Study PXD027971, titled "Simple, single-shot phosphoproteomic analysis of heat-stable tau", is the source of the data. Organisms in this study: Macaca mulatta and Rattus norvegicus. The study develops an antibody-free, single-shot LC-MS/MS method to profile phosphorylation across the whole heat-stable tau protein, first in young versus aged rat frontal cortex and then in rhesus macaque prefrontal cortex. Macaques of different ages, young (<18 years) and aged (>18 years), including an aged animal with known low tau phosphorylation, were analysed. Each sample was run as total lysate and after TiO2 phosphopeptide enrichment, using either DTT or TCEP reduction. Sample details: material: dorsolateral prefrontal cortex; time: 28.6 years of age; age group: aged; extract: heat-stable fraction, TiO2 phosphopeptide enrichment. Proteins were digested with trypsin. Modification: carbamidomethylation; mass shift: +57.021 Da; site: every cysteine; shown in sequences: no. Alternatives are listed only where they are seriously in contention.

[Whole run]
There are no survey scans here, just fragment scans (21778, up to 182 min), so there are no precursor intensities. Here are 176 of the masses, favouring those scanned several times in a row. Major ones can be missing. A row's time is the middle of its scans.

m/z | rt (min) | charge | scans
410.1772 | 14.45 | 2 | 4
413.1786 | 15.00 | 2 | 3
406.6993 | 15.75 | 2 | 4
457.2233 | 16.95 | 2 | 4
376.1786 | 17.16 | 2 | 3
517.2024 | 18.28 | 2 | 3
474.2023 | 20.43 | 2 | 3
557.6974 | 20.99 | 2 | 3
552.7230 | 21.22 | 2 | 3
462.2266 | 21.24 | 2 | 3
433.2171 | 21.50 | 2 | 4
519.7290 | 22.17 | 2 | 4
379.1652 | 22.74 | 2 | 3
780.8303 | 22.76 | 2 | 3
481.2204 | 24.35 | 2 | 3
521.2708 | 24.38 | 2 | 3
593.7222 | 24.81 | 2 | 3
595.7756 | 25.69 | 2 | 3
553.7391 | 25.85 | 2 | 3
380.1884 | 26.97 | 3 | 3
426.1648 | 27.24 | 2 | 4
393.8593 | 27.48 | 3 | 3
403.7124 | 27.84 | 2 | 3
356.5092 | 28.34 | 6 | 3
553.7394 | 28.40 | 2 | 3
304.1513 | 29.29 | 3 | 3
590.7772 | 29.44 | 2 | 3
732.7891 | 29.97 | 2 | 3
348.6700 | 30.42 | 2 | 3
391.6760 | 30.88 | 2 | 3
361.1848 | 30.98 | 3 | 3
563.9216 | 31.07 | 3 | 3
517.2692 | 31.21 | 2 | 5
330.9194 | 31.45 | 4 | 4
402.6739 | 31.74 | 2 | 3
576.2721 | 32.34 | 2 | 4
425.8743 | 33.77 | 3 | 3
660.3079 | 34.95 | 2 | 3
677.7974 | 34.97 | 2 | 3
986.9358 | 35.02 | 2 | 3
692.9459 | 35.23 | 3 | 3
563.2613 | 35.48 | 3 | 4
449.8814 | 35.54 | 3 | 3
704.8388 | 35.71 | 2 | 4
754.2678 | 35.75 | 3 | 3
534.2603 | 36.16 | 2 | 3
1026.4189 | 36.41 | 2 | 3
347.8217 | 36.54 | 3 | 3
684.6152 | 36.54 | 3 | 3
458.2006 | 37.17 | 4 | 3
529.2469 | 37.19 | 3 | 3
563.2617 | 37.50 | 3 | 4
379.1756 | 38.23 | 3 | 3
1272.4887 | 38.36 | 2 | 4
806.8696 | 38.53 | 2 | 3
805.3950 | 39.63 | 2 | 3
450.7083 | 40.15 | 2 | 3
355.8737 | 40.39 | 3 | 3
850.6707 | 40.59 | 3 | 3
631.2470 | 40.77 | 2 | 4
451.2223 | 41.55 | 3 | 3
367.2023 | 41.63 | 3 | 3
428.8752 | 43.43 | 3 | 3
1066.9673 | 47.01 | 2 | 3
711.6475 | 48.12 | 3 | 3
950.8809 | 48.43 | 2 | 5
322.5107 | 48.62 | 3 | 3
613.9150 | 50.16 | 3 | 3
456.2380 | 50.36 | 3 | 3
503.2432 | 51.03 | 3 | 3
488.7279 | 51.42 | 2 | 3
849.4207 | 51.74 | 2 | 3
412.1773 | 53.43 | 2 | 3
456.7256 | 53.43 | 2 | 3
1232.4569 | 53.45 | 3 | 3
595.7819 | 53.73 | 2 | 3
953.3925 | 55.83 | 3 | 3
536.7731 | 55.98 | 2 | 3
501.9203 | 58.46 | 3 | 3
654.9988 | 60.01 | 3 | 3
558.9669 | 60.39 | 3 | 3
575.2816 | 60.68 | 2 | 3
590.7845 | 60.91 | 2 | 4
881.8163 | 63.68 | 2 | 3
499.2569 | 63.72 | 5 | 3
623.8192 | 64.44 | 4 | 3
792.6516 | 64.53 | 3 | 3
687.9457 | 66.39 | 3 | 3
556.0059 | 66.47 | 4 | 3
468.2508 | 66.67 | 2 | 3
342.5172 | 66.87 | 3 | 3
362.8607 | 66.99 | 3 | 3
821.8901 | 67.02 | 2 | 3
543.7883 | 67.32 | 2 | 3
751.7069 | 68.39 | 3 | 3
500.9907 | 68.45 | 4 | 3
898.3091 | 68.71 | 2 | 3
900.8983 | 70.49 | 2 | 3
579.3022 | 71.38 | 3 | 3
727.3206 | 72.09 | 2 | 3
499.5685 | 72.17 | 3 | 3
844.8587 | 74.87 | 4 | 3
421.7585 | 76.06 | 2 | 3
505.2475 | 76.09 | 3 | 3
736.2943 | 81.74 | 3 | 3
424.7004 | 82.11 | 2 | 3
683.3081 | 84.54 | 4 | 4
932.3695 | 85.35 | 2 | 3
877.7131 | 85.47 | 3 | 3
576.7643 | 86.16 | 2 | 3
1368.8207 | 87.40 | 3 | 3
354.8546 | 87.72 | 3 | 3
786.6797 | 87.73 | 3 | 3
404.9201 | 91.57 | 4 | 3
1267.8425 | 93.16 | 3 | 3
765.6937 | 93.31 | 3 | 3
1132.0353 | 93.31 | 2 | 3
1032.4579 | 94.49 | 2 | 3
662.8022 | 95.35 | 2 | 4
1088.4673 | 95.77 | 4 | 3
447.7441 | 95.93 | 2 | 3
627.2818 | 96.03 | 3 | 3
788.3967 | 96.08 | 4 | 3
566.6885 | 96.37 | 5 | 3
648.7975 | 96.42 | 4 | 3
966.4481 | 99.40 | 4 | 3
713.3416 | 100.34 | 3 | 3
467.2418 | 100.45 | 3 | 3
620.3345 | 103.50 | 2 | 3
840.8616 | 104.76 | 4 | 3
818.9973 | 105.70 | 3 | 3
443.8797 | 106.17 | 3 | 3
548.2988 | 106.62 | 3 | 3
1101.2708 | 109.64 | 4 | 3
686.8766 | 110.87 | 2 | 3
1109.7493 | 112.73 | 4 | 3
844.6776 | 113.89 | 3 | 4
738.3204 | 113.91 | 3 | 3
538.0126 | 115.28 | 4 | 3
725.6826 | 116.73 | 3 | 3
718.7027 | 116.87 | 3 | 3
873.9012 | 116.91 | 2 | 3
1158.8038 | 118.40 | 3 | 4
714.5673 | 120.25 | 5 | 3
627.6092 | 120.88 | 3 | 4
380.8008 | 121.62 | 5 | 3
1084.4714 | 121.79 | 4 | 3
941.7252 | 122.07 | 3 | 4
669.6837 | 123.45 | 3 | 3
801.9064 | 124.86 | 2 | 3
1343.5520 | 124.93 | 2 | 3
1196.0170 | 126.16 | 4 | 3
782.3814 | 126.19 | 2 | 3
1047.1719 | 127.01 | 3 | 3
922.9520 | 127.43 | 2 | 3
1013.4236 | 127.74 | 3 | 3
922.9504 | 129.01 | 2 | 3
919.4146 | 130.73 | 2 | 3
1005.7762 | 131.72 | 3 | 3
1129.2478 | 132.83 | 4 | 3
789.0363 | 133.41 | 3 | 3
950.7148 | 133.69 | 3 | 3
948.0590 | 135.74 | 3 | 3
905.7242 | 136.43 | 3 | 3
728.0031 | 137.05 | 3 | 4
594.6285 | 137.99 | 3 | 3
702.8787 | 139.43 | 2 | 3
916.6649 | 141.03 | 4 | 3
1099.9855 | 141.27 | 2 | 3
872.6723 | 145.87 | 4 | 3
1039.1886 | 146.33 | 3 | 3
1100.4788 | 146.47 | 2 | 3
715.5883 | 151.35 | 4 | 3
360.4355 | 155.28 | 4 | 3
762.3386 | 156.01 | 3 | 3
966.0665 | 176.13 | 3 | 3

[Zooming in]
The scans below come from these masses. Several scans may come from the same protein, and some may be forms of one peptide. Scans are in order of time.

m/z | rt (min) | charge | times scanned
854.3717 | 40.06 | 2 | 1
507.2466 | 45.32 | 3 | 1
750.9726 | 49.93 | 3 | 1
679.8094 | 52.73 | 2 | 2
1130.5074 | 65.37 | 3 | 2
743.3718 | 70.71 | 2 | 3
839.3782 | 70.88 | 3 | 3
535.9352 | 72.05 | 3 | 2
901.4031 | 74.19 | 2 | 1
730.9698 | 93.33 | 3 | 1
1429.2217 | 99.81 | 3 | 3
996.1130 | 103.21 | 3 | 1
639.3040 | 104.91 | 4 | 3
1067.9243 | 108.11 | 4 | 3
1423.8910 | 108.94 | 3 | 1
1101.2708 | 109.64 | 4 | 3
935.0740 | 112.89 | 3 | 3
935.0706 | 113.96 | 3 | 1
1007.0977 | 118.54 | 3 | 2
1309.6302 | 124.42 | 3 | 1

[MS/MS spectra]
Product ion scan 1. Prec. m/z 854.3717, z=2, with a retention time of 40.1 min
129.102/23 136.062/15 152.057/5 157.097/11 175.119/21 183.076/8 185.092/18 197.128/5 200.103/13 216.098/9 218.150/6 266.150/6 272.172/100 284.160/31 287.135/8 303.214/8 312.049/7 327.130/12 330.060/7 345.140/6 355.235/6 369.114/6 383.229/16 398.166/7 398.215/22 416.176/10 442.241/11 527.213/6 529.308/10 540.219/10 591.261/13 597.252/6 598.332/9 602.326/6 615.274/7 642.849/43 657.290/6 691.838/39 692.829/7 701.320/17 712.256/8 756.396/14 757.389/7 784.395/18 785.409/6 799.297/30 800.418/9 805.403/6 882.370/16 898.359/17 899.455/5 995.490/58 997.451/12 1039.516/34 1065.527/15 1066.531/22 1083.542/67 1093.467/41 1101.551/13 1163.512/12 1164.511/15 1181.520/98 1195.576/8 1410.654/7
Peptide: AQSGAEAPNPSTSAS(+79.97)PR (prob. 0.85); or AQSGAEAPNPSTS(+79.97)ASPR (prob. 0.10)
Localization is not certain.
Ion assignments (first sequence): 157.10 PS-CO internal, 175.12 y1, 183.08 b2-NH3, 185.09 PS internal, 200.10 b2, 216.10 QS internal, 272.17 y2, 287.14 b3, 327.13 b4-NH3, 345.14 SGAE internal, 398.17 b5-NH3, 527.21 b6-NH3, 615.27 b7, 784.40 y8-H3PO4, 882.37 y8, 995.49 y10-H3PO4, 1066.53 y11-H3PO4, 1093.47 y10, 1164.51 y11, 1195.58 y12-H3PO4, 1410.65 y15-H3PO4

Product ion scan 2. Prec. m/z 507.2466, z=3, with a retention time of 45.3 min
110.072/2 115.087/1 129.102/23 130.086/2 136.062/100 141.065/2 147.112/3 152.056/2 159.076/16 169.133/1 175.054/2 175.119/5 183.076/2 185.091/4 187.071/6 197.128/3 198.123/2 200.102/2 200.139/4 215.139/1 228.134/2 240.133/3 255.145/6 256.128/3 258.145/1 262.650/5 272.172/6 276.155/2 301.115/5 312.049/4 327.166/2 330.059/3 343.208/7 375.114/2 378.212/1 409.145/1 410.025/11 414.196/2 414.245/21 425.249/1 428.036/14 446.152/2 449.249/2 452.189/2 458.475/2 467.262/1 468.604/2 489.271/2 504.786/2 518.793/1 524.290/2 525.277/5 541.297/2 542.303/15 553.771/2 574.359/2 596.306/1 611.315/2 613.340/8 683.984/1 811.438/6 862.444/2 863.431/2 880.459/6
Peptide: DANIKS(+79.97)PTAQAAPR (prob. 0.99)
Ion assignments: 159.08 a2, 175.12 y1, 187.07 b2, 240.13 AAP internal, 255.15 y2-NH3, 272.17 y2, 301.12 b3, 343.21 y3, 414.20 b4, 414.25 y4, 504.79 y10-H3PO4^2, 525.28 y5-NH3, 553.77 y10^2, 611.32 b6-H3PO4, 613.34 y6, 811.44 y8, 880.46 b9-H3PO4

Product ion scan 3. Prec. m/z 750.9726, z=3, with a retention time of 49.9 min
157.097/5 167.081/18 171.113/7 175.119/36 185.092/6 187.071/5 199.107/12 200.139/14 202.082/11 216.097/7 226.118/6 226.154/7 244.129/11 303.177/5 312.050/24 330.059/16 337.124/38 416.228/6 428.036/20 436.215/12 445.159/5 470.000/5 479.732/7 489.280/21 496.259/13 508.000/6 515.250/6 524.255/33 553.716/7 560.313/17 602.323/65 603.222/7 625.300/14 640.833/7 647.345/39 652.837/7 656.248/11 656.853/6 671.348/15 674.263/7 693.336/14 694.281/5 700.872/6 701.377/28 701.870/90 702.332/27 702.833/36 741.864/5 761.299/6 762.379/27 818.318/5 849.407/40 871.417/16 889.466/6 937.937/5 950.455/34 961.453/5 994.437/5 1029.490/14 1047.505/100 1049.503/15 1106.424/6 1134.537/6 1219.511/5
Peptide: M(+15.99)S(+79.97)PMGTASGSNSPTSDSASVQR (prob. 0.45); or MS(+79.97)PM(+15.99)GTASGSNSPTSDSASVQR (prob. 0.40); or MSPM(+15.99)GTAS(+79.97)GSNSPTSDSASVQR (prob. 0.05)
Localization is not certain.
Ion assignments (first sequence): 175.12 y1, 216.10 ASG internal, 303.18 y2, 445.16 b4-H3PO4, 489.28 y4, 515.25 y10-H2O^2, 524.26 y10^2, 560.31 y5, 603.22 b6-H3PO4, 647.35 y6, 674.26 b7-H3PO4, 761.30 b8-H3PO4, 762.38 y7, 818.32 b9-H3PO4, 849.41 y8, 950.46 y9, 1029.49 y10-H2O, 1047.51 y10, 1106.42 b12-H3PO4, 1134.54 y11

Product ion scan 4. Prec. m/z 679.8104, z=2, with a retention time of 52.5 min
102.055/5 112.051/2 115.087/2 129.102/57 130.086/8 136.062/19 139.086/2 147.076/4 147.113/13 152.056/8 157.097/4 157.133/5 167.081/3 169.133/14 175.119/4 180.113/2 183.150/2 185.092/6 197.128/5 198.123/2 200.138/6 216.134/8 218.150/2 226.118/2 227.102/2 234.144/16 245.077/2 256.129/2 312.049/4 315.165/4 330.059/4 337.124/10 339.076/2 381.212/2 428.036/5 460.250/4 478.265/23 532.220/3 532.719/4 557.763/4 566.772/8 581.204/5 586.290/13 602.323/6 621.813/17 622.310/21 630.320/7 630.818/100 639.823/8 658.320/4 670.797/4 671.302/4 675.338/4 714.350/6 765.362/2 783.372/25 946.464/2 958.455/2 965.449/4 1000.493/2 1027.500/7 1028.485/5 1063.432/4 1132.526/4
Peptide: KADRDQS(+79.97)PFSK (prob. 0.99)
Ion assignments: 129.10 y1-H2O, 130.09 y1-NH3, 147.11 y1, 200.14 b2, 216.13 y2-H2O, 234.14 y2, 315.17 b3, 381.21 y3, 460.25 y4-H2O, 478.27 y4, 557.76 b10-H3PO4^2, 566.77 y10-H3PO4^2, 586.29 b5, 630.82 prec-H3PO4^2, 670.80 prec-H2O^2, 671.30 prec-H2O^2 M+1, 675.34 y6-H3PO4, 714.35 b6, 783.37 b7-H3PO4, 946.46 y8-H3PO4, 1027.50 b9-H3PO4, 1132.53 y10-H3PO4

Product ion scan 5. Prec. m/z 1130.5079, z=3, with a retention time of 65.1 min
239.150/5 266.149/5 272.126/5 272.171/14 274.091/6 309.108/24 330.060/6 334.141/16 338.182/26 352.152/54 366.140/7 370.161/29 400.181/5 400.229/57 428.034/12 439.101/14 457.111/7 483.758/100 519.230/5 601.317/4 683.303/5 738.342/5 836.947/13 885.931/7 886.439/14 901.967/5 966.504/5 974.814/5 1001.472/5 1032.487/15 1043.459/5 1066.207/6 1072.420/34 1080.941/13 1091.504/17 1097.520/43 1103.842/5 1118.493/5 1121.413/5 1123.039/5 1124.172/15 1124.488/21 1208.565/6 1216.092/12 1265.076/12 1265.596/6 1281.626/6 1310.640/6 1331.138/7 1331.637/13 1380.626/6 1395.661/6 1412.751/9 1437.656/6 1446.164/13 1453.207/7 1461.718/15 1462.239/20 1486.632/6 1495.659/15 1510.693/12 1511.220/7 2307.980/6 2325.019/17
Peptide: EAAQTETEGGGNSEQEPVVGERS(+79.97)PPRTDQPR picked at isotope +1 (prob. 0.90)
Ion assignments: 272.13 b3, 272.17 y2, 400.18 b4, 400.23 y3, 483.76 y8^2, 738.34 y12^2, 836.95 y15-H3PO4^2, 885.93 y15^2, 886.44 y15^2 M+1, 966.50 y8, 1097.52 prec-H3PO4^3, 1124.17 prec-H2O^3, 1124.49 prec-NH3^3, 1216.09 y23-H3PO4^2, 1265.08 y23^2, 1331.14 y25-H3PO4^2, 1331.64 y25-H3PO4^2 M+1, 1395.66 y26-H3PO4^2, 1446.16 b28-H3PO4^2, 1486.63 b28-NH3^2, 2325.02 b23-H3PO4

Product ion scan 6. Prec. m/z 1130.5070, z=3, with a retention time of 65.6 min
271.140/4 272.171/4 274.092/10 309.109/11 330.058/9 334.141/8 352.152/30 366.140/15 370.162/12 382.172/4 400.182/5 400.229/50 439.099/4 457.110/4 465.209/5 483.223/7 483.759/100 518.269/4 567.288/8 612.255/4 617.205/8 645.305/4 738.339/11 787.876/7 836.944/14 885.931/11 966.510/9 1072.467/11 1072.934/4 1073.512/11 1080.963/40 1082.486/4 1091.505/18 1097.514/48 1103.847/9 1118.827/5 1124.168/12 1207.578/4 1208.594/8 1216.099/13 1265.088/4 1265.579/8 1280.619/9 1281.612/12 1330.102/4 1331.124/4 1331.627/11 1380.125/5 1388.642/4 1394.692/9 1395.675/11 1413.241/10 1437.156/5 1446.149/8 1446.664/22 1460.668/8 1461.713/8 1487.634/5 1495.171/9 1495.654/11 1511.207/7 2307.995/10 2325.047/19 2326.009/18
Peptide: EAAQTETEGGGNSEQEPVVGERS(+79.97)PPRTDQPR picked at isotope +1 (prob. 0.90)
Ion assignments: 271.14 AAQ internal, 272.17 y2, 382.17 b4-H2O, 400.18 b4, 400.23 y3, 483.22 b5-H2O, 483.76 y8^2, 518.27 y9-H3PO4^2, 567.29 PPRTD internal, 612.26 b6-H2O, 645.31 y10^2, 738.34 y12^2, 787.88 y13^2, 836.94 y15-H3PO4^2, 885.93 y15^2, 966.51 y8, 1097.51 prec-H3PO4^3, 1124.17 prec-H2O^3, 1216.10 y23-H3PO4^2, 1265.09 y23^2, 1265.58 y23^2 M+1, 1280.62 y24-H3PO4^2, 1331.12 y25-H3PO4^2, 1331.63 y25-H3PO4^2 M+1, 1380.13 y25^2, 1388.64 b27-H3PO4^2, 1446.15 b28-H3PO4^2

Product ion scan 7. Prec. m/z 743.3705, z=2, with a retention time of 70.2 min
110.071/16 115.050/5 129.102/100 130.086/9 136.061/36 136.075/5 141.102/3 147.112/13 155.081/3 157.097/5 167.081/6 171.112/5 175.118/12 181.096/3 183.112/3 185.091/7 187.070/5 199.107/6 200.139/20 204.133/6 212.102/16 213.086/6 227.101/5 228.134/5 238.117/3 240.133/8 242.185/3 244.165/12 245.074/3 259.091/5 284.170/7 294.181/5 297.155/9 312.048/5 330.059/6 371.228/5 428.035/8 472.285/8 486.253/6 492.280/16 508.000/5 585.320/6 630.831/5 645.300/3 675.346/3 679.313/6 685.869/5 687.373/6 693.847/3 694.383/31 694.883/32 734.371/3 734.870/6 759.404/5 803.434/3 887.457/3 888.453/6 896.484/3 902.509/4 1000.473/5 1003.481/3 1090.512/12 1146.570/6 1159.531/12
Peptide: KLEDVKNS(+79.97)PTFK (prob. 0.99)
Ion assignments: 129.10 y1-H2O, 130.09 y1-NH3, 147.11 y1, 242.19 b2, 294.18 y2, 371.23 b3, 486.25 b4, 492.28 y4, 585.32 b5, 675.35 y6-H3PO4, 679.31 y11^2, 694.38 prec-H3PO4^2, 694.88 prec-H3PO4^2 M+1, 734.37 prec-H2O^2, 734.87 prec-NH3^2, 803.43 y7-H3PO4, 896.48 b8-H3PO4, 902.51 y8-H3PO4, 1000.47 y8, 1146.57 y10-H3PO4

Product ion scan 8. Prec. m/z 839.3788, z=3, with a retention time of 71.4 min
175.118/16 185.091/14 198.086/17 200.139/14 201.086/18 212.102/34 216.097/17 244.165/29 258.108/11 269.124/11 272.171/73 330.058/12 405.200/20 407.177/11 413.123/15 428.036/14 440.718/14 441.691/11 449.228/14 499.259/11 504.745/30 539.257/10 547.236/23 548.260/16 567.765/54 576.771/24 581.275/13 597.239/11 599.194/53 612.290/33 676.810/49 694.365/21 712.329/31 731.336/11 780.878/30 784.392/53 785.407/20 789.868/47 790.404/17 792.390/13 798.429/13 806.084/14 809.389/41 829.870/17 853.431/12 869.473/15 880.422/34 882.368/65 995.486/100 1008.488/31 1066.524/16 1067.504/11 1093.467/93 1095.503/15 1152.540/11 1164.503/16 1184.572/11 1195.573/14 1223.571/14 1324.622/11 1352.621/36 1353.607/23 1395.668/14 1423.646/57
Compared with scan 1, the neutral mass is about 808.39 Da heavier. The peaks in common include scan 1's y1, y2, y8, y10 and y11. Shifted by that mass: that scan's b2 to 1008.49 (b9 here), b3 to 1095.50 (b10 here), b7 to 1423.65 (b14 here).
Peptide: REHASIDAQSGAEAPNPSTSAS(+79.97)PR (prob. 0.85); or REHASIDAQSGAEAPNPSTS(+79.97)ASPR (prob. 0.10)
Localization is not certain.
Ion assignments (first sequence): 175.12 y1, 185.09 PS internal, 198.09 QS-H2O internal, 201.09 AE internal, 212.10 PN internal, 216.10 QS internal, 258.11 GAE internal, 269.12 b2-NH3, 272.17 y2, 405.20 b7^2, 440.72 b8^2, 441.69 y8^2, 499.26 y5-H3PO4, 504.75 b9^2, 539.26 b10-H2O^2, 547.24 y10^2, 548.26 b10^2, 567.77 b11-H2O^2, 576.77 b11^2, 581.28 b5, 597.24 y5, 612.29 b12^2, 676.81 b13^2, 694.37 b6, 712.33 b14^2, 784.39 y8-H3PO4, 809.39 b7, 880.42 b8, 882.37 y8, 995.49 y10-H3PO4, 1008.49 b9, 1066.52 y11-H3PO4, 1093.47 y10, 1095.50 b10, 1152.54 b11, 1164.50 y11, 1195.57 y12-H3PO4, 1223.57 b12, 1324.62 a13, 1352.62 b13, 1423.65 b14

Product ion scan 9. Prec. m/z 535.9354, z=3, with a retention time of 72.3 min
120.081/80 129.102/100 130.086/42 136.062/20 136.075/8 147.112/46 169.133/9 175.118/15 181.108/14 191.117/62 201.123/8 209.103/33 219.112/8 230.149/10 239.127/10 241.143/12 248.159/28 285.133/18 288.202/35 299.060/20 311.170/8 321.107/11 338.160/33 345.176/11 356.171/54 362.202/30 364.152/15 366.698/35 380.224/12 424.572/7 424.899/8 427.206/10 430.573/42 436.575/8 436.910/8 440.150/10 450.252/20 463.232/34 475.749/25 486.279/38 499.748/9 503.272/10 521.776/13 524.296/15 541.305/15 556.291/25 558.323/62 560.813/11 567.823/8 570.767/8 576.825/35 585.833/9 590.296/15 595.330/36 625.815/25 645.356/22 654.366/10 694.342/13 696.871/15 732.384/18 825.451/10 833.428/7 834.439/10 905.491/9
Peptide: AFHAALRNS(+79.97)PVNTK (prob. 0.99)
Ion assignments: 120.08 imm F, 129.10 y1-H2O, 130.09 y1-NH3, 147.11 y1, 181.11 HA-CO internal, 191.12 a2, 209.10 HA internal, 219.11 b2, 230.15 y2-H2O, 248.16 y2, 285.13 FH internal, 311.17 PVN internal, 338.16 b3-H2O, 345.18 y3-NH3, 356.17 b3, 362.20 y3, 427.21 b4, 463.23 y12^3, 475.75 b9-H3PO4^2, 503.27 prec-H3PO4^3, 558.32 y5, 576.83 y11-H3PO4^2, 590.30 y10^2, 625.82 y11^2, 645.36 y12-H3PO4^2, 694.34 y12^2

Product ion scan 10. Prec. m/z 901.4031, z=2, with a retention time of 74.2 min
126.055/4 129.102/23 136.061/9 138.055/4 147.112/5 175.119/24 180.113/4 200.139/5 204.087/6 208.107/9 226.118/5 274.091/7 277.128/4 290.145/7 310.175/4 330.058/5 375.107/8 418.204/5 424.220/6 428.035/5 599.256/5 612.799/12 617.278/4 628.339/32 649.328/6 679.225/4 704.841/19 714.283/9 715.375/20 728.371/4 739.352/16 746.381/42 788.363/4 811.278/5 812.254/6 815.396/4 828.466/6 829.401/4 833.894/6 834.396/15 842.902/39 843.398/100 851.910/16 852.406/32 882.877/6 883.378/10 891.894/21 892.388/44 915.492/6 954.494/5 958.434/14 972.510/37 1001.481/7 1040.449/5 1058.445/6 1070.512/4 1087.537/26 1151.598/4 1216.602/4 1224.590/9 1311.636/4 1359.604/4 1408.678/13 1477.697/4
Peptide: GSSANASKWS(+79.97)PPQNYK (prob. 0.98)
Ion assignments: 129.10 y1-H2O, 147.11 y1, 310.18 y2, 424.22 y3, 649.33 y5, 746.38 y6, 815.40 y7-H3PO4, 852.41 prec-H3PO4^2, 892.39 prec-H2O^2, 958.43 b10-H3PO4, 1001.48 y8-H3PO4, 1216.60 y10-H3PO4
Likely co-fragmented peptide: QPS(+79.97)PSHDGSLSPLQDR, charge 2, m/z 900.90; its peaks: 175.12 y1, 226.12 b2, 290.15 y2, 418.20 y3, 628.34 y5, 715.38 y6, 915.49 y8, 972.51 y9, 1087.54 y10, 1224.59 y11, 1408.68 y13

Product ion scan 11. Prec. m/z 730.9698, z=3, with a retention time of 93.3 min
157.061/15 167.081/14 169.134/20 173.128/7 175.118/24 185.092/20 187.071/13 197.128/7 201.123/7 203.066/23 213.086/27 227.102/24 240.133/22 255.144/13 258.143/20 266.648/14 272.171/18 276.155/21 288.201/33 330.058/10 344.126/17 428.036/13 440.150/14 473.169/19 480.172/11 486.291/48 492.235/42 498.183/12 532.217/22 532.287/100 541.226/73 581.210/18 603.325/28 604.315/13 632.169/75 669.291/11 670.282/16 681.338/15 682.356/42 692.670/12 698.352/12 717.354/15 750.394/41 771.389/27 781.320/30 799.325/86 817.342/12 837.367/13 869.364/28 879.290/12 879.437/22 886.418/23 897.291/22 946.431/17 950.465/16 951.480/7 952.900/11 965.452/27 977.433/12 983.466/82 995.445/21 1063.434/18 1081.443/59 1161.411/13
Peptide: SDGESDS(+79.97)PEKEAEFAPYPR (prob. 0.65); or SDGES(+79.97)DSPEKEAEFAPYPR (prob. 0.30)
Localization is not certain.
Ion assignments (first sequence): 175.12 y1, 203.07 b2, 255.14 y2-NH3, 266.65 y4^2, 272.17 y2, 532.29 y4, 603.33 y5, 604.32 y10^2, 717.35 y12^2, 750.39 y6, 781.32 b15-H3PO4^2, 879.44 y7, 950.47 y8

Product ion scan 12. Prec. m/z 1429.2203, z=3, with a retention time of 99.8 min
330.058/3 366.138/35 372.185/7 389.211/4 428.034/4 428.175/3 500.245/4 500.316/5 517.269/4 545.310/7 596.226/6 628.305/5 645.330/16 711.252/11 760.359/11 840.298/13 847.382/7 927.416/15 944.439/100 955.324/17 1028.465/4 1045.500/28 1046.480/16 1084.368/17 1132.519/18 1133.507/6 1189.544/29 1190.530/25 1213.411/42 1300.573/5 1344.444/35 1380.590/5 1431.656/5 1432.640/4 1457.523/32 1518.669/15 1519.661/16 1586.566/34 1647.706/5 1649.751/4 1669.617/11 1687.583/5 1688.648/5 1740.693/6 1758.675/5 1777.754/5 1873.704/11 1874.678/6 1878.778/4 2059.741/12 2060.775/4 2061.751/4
Peptide: DLHDDDEDEEMLETADGESM(+15.99)NTEESNQGSTPSDQQQNK picked at isotope +1 (prob. 0.25); or DLHDDDEDEEMLETADGESM(+15.99)NTEESN(+0.98)QGSTPSDQQQNK (prob. 0.25); or DLHDDDEDEEMLETADGESM(+15.99)N(+0.98)TEESNQGSTPSDQQQNK (prob. 0.25); or DLHDDDEDEEMLETADGESM(+15.99)NTEESNQ(+0.98)GSTPSDQQQNK (prob. 0.05)
Ion assignments (first sequence): 372.19 y3-NH3, 389.21 y3, 428.18 PSDQ internal, 500.25 y4-NH3, 517.27 y4, 596.23 b5, 628.31 y5-NH3, 645.33 y5, 711.25 b6, 760.36 y6, 840.30 b7, 847.38 y7, 927.42 y8-NH3, 944.44 y8, 955.32 b8, 1028.47 y9-NH3, 1045.50 y9, 1084.37 b9, 1132.52 y10, 1189.54 y11, 1213.41 b10, 1300.57 y12-NH3, 1344.44 b11, 1431.66 y13, 1457.52 b12, 1518.67 y14, 1519.66 y14 M+1, 1586.57 b13, 1647.71 y15, 1669.62 b14-H2O, 1758.68 b15, 1873.70 b16, 2059.74 b18, 2060.78 b37-H2O^2

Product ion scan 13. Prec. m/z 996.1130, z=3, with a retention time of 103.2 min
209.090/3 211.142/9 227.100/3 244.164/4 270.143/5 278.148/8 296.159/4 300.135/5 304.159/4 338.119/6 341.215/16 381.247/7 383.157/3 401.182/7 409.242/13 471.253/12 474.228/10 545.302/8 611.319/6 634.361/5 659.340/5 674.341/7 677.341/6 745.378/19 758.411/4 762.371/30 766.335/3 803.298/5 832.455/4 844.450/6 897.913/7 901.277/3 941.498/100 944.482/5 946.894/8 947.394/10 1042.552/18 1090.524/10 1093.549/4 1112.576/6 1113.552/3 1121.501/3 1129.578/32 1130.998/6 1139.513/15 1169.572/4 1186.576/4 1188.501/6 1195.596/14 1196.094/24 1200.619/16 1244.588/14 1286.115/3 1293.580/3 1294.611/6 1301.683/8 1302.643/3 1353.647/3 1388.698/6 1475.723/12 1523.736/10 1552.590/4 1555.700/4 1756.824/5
Peptide: MAPTPIPTRS(+79.97)PS(+79.97)DSSTASTPVAEQIER (prob. 0.60); or MAPTPIPT(+79.97)RS(+79.97)PSDSSTASTPVAEQIER (prob. 0.20); or MAPTPIPT(+79.97)RSPS(+79.97)DSSTASTPVAEQIER (prob. 0.10); or MAPTPIPTRS(+79.97)PSDS(+79.97)STASTPVAEQIER (prob. 0.10)
Localization is not certain.
Ion assignments (first sequence): 211.14 PI internal, 270.14 APT internal, 278.15 PTP-H2O internal, 296.16 PTP internal, 300.14 b3, 304.16 y2, 401.18 b4, 409.24 PTPI internal, 471.25 y8^2, 545.30 y4, 611.32 b6, 674.34 y5, 745.38 y6, 844.45 y7, 941.50 y8, 1042.55 y9, 1129.58 y10, 1139.51 y21-H3PO4^2, 1188.50 y21^2, 1200.62 y11, 1244.59 y23-H3PO4^2, 1293.58 y23^2, 1388.70 y13, 1475.72 y14, 1756.82 y17-H3PO4

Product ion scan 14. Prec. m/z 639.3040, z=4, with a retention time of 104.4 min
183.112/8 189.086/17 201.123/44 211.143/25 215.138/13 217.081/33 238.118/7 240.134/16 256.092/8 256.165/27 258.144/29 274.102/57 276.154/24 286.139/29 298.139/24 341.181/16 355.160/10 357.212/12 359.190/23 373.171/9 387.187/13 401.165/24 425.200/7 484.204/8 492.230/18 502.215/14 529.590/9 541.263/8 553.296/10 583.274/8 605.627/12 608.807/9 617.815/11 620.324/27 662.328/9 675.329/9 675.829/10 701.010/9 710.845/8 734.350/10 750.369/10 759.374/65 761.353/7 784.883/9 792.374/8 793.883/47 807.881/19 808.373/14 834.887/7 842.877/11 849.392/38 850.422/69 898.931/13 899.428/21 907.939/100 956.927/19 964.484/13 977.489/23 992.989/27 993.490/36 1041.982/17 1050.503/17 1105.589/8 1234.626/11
Peptide: none found

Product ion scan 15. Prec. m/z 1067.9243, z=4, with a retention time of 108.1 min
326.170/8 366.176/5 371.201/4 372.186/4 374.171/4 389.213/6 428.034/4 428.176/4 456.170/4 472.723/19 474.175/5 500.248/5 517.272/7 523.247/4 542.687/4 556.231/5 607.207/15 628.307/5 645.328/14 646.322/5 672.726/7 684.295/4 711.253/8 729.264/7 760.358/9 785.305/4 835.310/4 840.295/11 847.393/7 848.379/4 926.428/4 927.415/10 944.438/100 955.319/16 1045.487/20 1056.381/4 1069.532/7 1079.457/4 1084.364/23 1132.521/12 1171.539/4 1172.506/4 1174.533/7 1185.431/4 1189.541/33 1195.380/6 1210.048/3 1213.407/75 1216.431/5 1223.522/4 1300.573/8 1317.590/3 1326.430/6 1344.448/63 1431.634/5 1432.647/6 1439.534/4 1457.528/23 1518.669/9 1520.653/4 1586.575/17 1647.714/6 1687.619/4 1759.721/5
Peptide: DLHDDDEDEEMLETADGESMNTEESNQGSTPSDQQQNK (prob. 0.99)
Ion assignments: 366.18 b3, 371.20 y3-H2O, 372.19 y3-NH3, 374.17 EML internal, 389.21 y3, 428.18 PSDQ internal, 472.72 y8^2, 500.25 y4-NH3, 517.27 y4, 523.25 y9^2, 542.69 b9^2, 556.23 PSDQQ internal, 607.21 b10^2, 628.31 y5-NH3, 645.33 y5, 672.73 b11^2, 684.30 PSDQQQ internal, 711.25 b6, 729.26 b12^2, 760.36 y6, 835.31 b14-H2O^2, 840.30 b7, 847.39 y7, 926.43 y8-H2O, 927.42 y8-NH3, 944.44 y8, 955.32 b8, 1045.49 y9, 1084.36 b9, 1132.52 y10, 1171.54 y11-H2O, 1172.51 y11-NH3, 1189.54 y11, 1213.41 b10, 1300.57 y12-NH3, 1317.59 y12, 1326.43 b11-H2O, 1344.45 b11, 1431.63 y13, 1432.65 y13 M+1, 1439.53 b12-H2O, 1457.53 b12, 1518.67 y14, 1586.58 b13, 1647.71 y15, 1687.62 b14, 1759.72 y16-NH3

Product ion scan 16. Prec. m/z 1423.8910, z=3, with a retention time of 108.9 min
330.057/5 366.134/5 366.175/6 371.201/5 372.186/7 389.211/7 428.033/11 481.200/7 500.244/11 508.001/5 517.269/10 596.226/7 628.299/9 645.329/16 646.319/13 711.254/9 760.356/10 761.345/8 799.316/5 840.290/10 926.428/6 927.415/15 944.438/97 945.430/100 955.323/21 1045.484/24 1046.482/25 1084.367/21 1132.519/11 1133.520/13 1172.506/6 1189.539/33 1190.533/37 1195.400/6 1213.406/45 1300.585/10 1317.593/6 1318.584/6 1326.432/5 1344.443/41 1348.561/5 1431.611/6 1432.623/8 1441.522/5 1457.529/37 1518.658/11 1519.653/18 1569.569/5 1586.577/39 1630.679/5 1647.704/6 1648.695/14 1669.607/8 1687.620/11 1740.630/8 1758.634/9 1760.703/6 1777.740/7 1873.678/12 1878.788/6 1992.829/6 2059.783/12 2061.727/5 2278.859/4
Relative to scan 15, the neutral mass is about 0.98 Da heavier. Recurring here: scan 15's y4, y5, y6, y8, y9, y10, y11 and y12. Shifted by that mass: that scan's y13 to 1432.62, y14 to 1519.65, y15 to 1648.70.
Peptide: DLHDDDEDEEMLETADGESMNTEESN(+0.98)QGSTPSDQQQNK (prob. 0.80); or DLHDDDEDEEMLETADGESMNTEESNQ(+0.98)GSTPSDQQQNK (prob. 0.20)
Localization is not certain.
Ion assignments (first sequence): 366.18 b3, 371.20 y3-H2O, 372.19 y3-NH3, 389.21 y3, 481.20 b4, 500.24 y4-NH3, 517.27 y4, 596.23 b5, 628.30 y5-NH3, 645.33 y5, 711.25 b6, 760.36 y6, 840.29 b7, 926.43 y8-H2O, 927.42 y8-NH3, 944.44 y8, 955.32 b8, 1045.48 y9, 1046.48 y9 M+1, 1084.37 b9, 1132.52 y10, 1133.52 y10 M+1, 1172.51 y11-NH3, 1189.54 y11, 1190.53 y11 M+1, 1195.40 b10-H2O, 1213.41 b10, 1317.59 y12, 1326.43 b11-H2O, 1344.44 b11, 1432.62 y13, 1457.53 b12, 1519.65 y14, 1569.57 b28^2, 1586.58 b13, 1630.68 y15-H2O, 1648.70 y15, 1669.61 b14-H2O, 1687.62 b14, 1740.63 b15-H2O, 1760.70 y16-NH3, 1777.74 y16, 1873.68 b16, 1878.79 y17, 1992.83 y18

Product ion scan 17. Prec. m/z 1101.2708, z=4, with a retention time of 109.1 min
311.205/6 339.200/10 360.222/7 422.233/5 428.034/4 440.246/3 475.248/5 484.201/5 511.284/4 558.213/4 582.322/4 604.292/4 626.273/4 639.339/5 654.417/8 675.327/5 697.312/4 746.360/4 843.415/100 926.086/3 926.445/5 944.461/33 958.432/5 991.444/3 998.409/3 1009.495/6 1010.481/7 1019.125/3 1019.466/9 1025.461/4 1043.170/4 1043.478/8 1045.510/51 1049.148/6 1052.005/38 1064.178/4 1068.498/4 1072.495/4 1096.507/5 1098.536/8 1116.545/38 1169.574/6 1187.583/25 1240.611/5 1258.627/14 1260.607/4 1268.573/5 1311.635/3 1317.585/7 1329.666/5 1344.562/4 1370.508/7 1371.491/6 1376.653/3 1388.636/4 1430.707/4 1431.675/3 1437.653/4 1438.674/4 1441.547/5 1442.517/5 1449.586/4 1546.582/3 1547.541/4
Peptide: no confident match

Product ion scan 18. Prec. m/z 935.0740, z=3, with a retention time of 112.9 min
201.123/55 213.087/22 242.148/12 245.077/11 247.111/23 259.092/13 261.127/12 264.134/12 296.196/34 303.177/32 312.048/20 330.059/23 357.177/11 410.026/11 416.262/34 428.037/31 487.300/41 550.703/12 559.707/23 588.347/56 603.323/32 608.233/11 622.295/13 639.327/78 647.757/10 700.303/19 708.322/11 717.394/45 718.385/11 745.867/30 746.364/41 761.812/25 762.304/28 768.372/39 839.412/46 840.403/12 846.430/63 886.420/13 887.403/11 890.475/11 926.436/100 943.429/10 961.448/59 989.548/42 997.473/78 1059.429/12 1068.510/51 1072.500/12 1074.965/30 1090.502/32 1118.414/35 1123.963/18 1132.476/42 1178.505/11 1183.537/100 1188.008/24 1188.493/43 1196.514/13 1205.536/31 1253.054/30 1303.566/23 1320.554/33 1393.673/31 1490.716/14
Peptide: VTLQDYRLPDS(+79.97)DDDEDEETAIQR (prob. 0.99)
Ion assignments: 201.12 b2, 213.09 PD internal, 242.15 LQ internal, 245.08 DE internal, 259.09 EE internal, 296.20 b3-H2O, 303.18 y2, 357.18 LQD internal, 416.26 y3, 487.30 y4, 588.35 y5, 717.39 y6, 846.43 y7, 961.45 y8, 989.55 b8, 1059.43 b18-H3PO4^2, 1072.50 y9-H2O, 1074.97 y18-H3PO4^2, 1090.50 y9, 1123.96 y18^2, 1132.48 y19-H3PO4^2, 1188.49 y10-NH3, 1196.51 y20-H3PO4^2, 1205.54 y10, 1253.05 y21-H3PO4^2, 1303.57 y22-H3PO4^2, 1320.55 y11

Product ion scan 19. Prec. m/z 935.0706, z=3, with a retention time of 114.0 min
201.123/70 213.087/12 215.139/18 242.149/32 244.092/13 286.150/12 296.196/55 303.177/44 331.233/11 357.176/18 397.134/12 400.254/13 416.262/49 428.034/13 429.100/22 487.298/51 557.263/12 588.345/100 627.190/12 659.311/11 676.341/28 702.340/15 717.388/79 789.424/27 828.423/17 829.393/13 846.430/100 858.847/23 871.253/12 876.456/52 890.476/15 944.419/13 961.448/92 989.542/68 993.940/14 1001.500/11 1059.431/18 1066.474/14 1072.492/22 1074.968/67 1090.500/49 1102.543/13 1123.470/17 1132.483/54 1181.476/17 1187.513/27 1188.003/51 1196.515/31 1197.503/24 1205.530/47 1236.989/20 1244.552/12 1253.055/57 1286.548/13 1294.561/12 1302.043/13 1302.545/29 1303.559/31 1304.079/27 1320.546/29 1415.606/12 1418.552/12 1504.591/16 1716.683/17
Same precursor as scan 18. The peaks in common include that scan's y4, y5, y6, y7, y8, y9, y10 and y11.
Peptide: VTLQDYRLPDS(+79.97)DDDEDEETAIQR (prob. 0.99)
Ion assignments: 201.12 b2, 213.09 PD internal, 215.14 TL internal, 242.15 LQ internal, 244.09 QD internal, 286.15 y2-NH3, 296.20 b3-H2O, 303.18 y2, 357.18 LQD internal, 416.26 y3, 487.30 y4, 588.35 y5, 702.34 b6-H2O, 717.39 y6, 828.42 y7-H2O, 846.43 y7, 858.85 y15-H3PO4^2, 876.46 b7, 961.45 y8, 989.54 b8, 1072.49 y9-H2O, 1074.97 y18-H3PO4^2, 1090.50 y9, 1132.48 y19-H3PO4^2, 1181.48 y19^2, 1187.51 y10-H2O, 1196.52 y20-H3PO4^2, 1205.53 y10, 1236.99 y20-NH3^2, 1253.06 y21-H3PO4^2, 1302.04 y21^2, 1302.55 y11-H2O, 1303.56 y11-H2O M+1, 1320.55 y11, 1418.55 y12-NH3, 1504.59 y13-H3PO4, 1716.68 y15-H3PO4

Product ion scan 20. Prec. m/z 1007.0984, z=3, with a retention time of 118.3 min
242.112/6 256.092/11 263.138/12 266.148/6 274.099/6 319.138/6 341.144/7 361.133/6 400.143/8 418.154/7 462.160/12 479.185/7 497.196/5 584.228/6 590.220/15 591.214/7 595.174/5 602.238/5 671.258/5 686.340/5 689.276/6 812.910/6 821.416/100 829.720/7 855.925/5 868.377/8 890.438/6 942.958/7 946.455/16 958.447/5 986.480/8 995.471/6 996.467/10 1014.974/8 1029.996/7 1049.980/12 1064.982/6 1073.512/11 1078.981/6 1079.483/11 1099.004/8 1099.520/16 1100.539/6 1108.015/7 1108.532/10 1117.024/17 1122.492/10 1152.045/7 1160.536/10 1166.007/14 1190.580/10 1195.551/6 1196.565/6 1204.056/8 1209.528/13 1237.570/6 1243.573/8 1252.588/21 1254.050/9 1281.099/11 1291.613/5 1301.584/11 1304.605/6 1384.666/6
Peptide: ASDSGPSSSSSSSSS(+79.97)PPRTPFPYITCHR (prob. 0.95)
Ion assignments: 242.11 SGP internal, 256.09 b3-H2O, 274.10 b3, 361.13 b4, 400.14 b5-H2O, 418.15 b5, 497.20 b6-H2O, 584.23 b7-H2O, 602.24 b7, 671.26 b8-H2O, 686.34 y5, 689.28 b8, 812.91 y13-NH3^2, 821.42 y13^2, 855.93 y14-H3PO4^2, 942.96 y16-H3PO4^2, 946.46 y7, 986.48 y17-H3PO4^2, 1030.00 y18-H3PO4^2, 1073.51 y19-H3PO4^2, 1078.98 y18^2, 1079.48 y18^2 M+1, 1117.02 y20-H3PO4^2, 1122.49 y19^2, 1160.54 y21-H3PO4^2, 1166.01 y20^2, 1190.58 y9, 1204.06 y22-H3PO4^2, 1209.53 y21^2, 1252.59 y23-H3PO4^2, 1281.10 y24-H3PO4^2, 1291.61 y10, 1301.58 y23^2

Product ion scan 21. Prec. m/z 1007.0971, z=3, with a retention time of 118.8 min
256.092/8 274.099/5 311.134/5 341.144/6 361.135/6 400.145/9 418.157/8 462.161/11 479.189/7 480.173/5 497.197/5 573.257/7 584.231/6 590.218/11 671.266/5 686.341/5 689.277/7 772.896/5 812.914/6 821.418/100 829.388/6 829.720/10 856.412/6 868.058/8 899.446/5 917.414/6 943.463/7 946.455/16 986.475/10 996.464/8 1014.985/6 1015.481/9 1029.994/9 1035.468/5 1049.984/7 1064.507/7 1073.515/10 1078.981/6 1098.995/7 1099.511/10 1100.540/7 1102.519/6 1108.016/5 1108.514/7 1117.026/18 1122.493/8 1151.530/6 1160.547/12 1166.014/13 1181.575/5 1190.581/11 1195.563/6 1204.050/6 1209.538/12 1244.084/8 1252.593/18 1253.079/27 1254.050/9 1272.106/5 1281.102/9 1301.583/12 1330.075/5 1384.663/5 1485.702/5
The same precursor as scan 20. Shared peaks include scan 20's y7, y9, y13^2, y18^2, y19^2, y20^2, y21^2 and y23^2.
Peptide: ASDSGPSSSSSSSSS(+79.97)PPRTPFPYITCHR (prob. 0.80); or ASDSGPSSSSSSSS(+79.97)SPPRTPFPYITCHR (prob. 0.10)
Localization is not certain.
Ion assignments (first sequence): 256.09 b3-H2O, 274.10 b3, 361.14 b4, 400.15 b5-H2O, 418.16 b5, 497.20 b6-H2O, 573.26 y4, 584.23 b7-H2O, 671.27 b8-H2O, 686.34 y5, 689.28 b8, 772.90 y12^2, 812.91 y13-NH3^2, 821.42 y13^2, 899.45 y15-H3PO4^2, 946.46 y7, 986.48 y17-H3PO4^2, 1029.99 y18-H3PO4^2, 1035.47 y17^2, 1073.52 y19-H3PO4^2, 1078.98 y18^2, 1117.03 y20-H3PO4^2, 1122.49 y19^2, 1160.55 y21-H3PO4^2, 1166.01 y20^2, 1190.58 y9, 1204.05 y22-H3PO4^2, 1209.54 y21^2, 1252.59 y23-H3PO4^2, 1281.10 y24-H3PO4^2, 1301.58 y23^2, 1330.08 y24^2

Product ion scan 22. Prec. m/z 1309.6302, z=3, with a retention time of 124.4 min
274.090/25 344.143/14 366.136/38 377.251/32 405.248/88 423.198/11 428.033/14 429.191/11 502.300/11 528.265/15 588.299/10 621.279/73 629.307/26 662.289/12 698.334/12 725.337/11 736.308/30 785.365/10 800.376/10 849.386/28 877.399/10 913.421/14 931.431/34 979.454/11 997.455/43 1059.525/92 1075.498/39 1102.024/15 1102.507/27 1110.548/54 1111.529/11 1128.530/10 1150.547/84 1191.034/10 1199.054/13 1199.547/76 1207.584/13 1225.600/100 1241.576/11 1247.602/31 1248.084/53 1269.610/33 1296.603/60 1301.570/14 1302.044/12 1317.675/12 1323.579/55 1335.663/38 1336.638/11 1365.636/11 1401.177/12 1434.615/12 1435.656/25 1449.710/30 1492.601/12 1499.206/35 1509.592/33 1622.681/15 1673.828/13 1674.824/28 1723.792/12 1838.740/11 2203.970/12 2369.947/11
Peptide: ALDEVTSSQPPPLPPPPPPAQETQEPS(+79.97)PILDSEETR (prob. 0.90)
Ion assignments: 344.14 DEV internal, 405.25 PPPL internal, 429.19 b4, 502.30 PPPLP internal, 528.27 b5, 621.28 y5, 629.31 b6, 662.29 y11^2, 698.33 b7-H2O, 736.31 y6, 785.37 b8-H2O, 849.39 y7, 913.42 b9-H2O, 931.43 b9, 1059.53 y9, 1102.02 y20-H3PO4^2, 1102.51 y19^2, 1128.53 y10-H3PO4, 1150.55 y21-H3PO4^2, 1191.03 y21-NH3^2, 1199.05 y22-H3PO4^2, 1199.55 y21^2, 1225.60 y11-H3PO4, 1247.60 y23-H3PO4^2, 1248.08 y22^2, 1296.60 y23^2, 1317.68 b13-H2O, 1323.58 y11, 1335.66 b13, 1401.18 y26-H3PO4^2, 1434.62 y12-H2O, 1449.71 y27-H3PO4^2, 2203.97 y19

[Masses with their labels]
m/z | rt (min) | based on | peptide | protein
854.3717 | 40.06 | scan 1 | AQSGAEAPNPSTSAS(+79.97)PR (site uncertain) | SIRT2
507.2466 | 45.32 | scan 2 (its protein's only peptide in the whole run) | DANIKS(+79.97)PTAQAAPR | QKI (rests on one peptide)
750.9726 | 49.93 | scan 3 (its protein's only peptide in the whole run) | M(+15.99)S(+79.97)PMGTASGSNSPTSDSASVQR (site uncertain) | Zfand5 (rests on one peptide)
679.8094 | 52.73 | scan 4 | KADRDQS(+79.97)PFSK | PPIG
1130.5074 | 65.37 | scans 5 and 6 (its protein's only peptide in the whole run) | EAAQTETEGGGNSEQEPVVGERS(+79.97)PPRTDQPR picked at isotope +1 | MBLAC1 (rests on one peptide)
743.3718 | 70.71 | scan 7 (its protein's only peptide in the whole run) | KLEDVKNS(+79.97)PTFK | Protein N8 (G7MZM0) (rests on one peptide)
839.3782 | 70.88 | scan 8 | REHASIDAQSGAEAPNPSTSAS(+79.97)PR (site uncertain) | SIRT2
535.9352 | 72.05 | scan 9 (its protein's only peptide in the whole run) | AFHAALRNS(+79.97)PVNTK | ARPC5L (rests on one peptide)
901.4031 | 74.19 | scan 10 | GSSANASKWS(+79.97)PPQNYK | ZFYVE19
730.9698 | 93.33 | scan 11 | SDGESDS(+79.97)PEKEAEFAPYPR (site uncertain) | Apba1
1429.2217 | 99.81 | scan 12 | DLHDDDEDEEMLETADGESM(+15.99)NTEESNQGSTPSDQQQNK picked at isotope +1 (only a guess) | PPP1R2, if the peptide is right
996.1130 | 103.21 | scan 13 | MAPTPIPTRS(+79.97)PS(+79.97)DSSTASTPVAEQIER (site uncertain) | DBN1
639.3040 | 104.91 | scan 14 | unassigned | -
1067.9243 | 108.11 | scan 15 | DLHDDDEDEEMLETADGESMNTEESNQGSTPSDQQQNK | PPP1R2
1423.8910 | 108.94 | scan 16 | DLHDDDEDEEMLETADGESMNTEESN(+0.98)QGSTPSDQQQNK (site uncertain) | PPP1R2
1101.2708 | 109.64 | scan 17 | unassigned | -
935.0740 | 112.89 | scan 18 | VTLQDYRLPDS(+79.97)DDDEDEETAIQR | ZFYVE19
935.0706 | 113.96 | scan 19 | VTLQDYRLPDS(+79.97)DDDEDEETAIQR | ZFYVE19
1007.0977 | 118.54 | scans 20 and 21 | ASDSGPSSSSSSSSS(+79.97)PPRTPFPYITCHR | DBN1
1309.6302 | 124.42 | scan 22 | ALDEVTSSQPPPLPPPPPPAQETQEPS(+79.97)PILDSEETR | DBN1

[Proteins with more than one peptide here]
- Scans 1 and 8: 2 peptides of NAD-dependent protein deacetylase (SIRT2, H9YXU3). These scans cover residues 347-370 of its 389 residues.
- Scans 10, 18 and 19: 2 peptides of Abscission/NoCut checkpoint regulator (ZFYVE19, A0A1D5QII7). These scans cover residues 134-149 and 342-364 of its 469 residues.
- Scans 13, 20, 21 and 22: 3 peptides of Drebrin (DBN1, F6WFH5). These scans cover residues 328-355 and 374-436 of its 695 residues.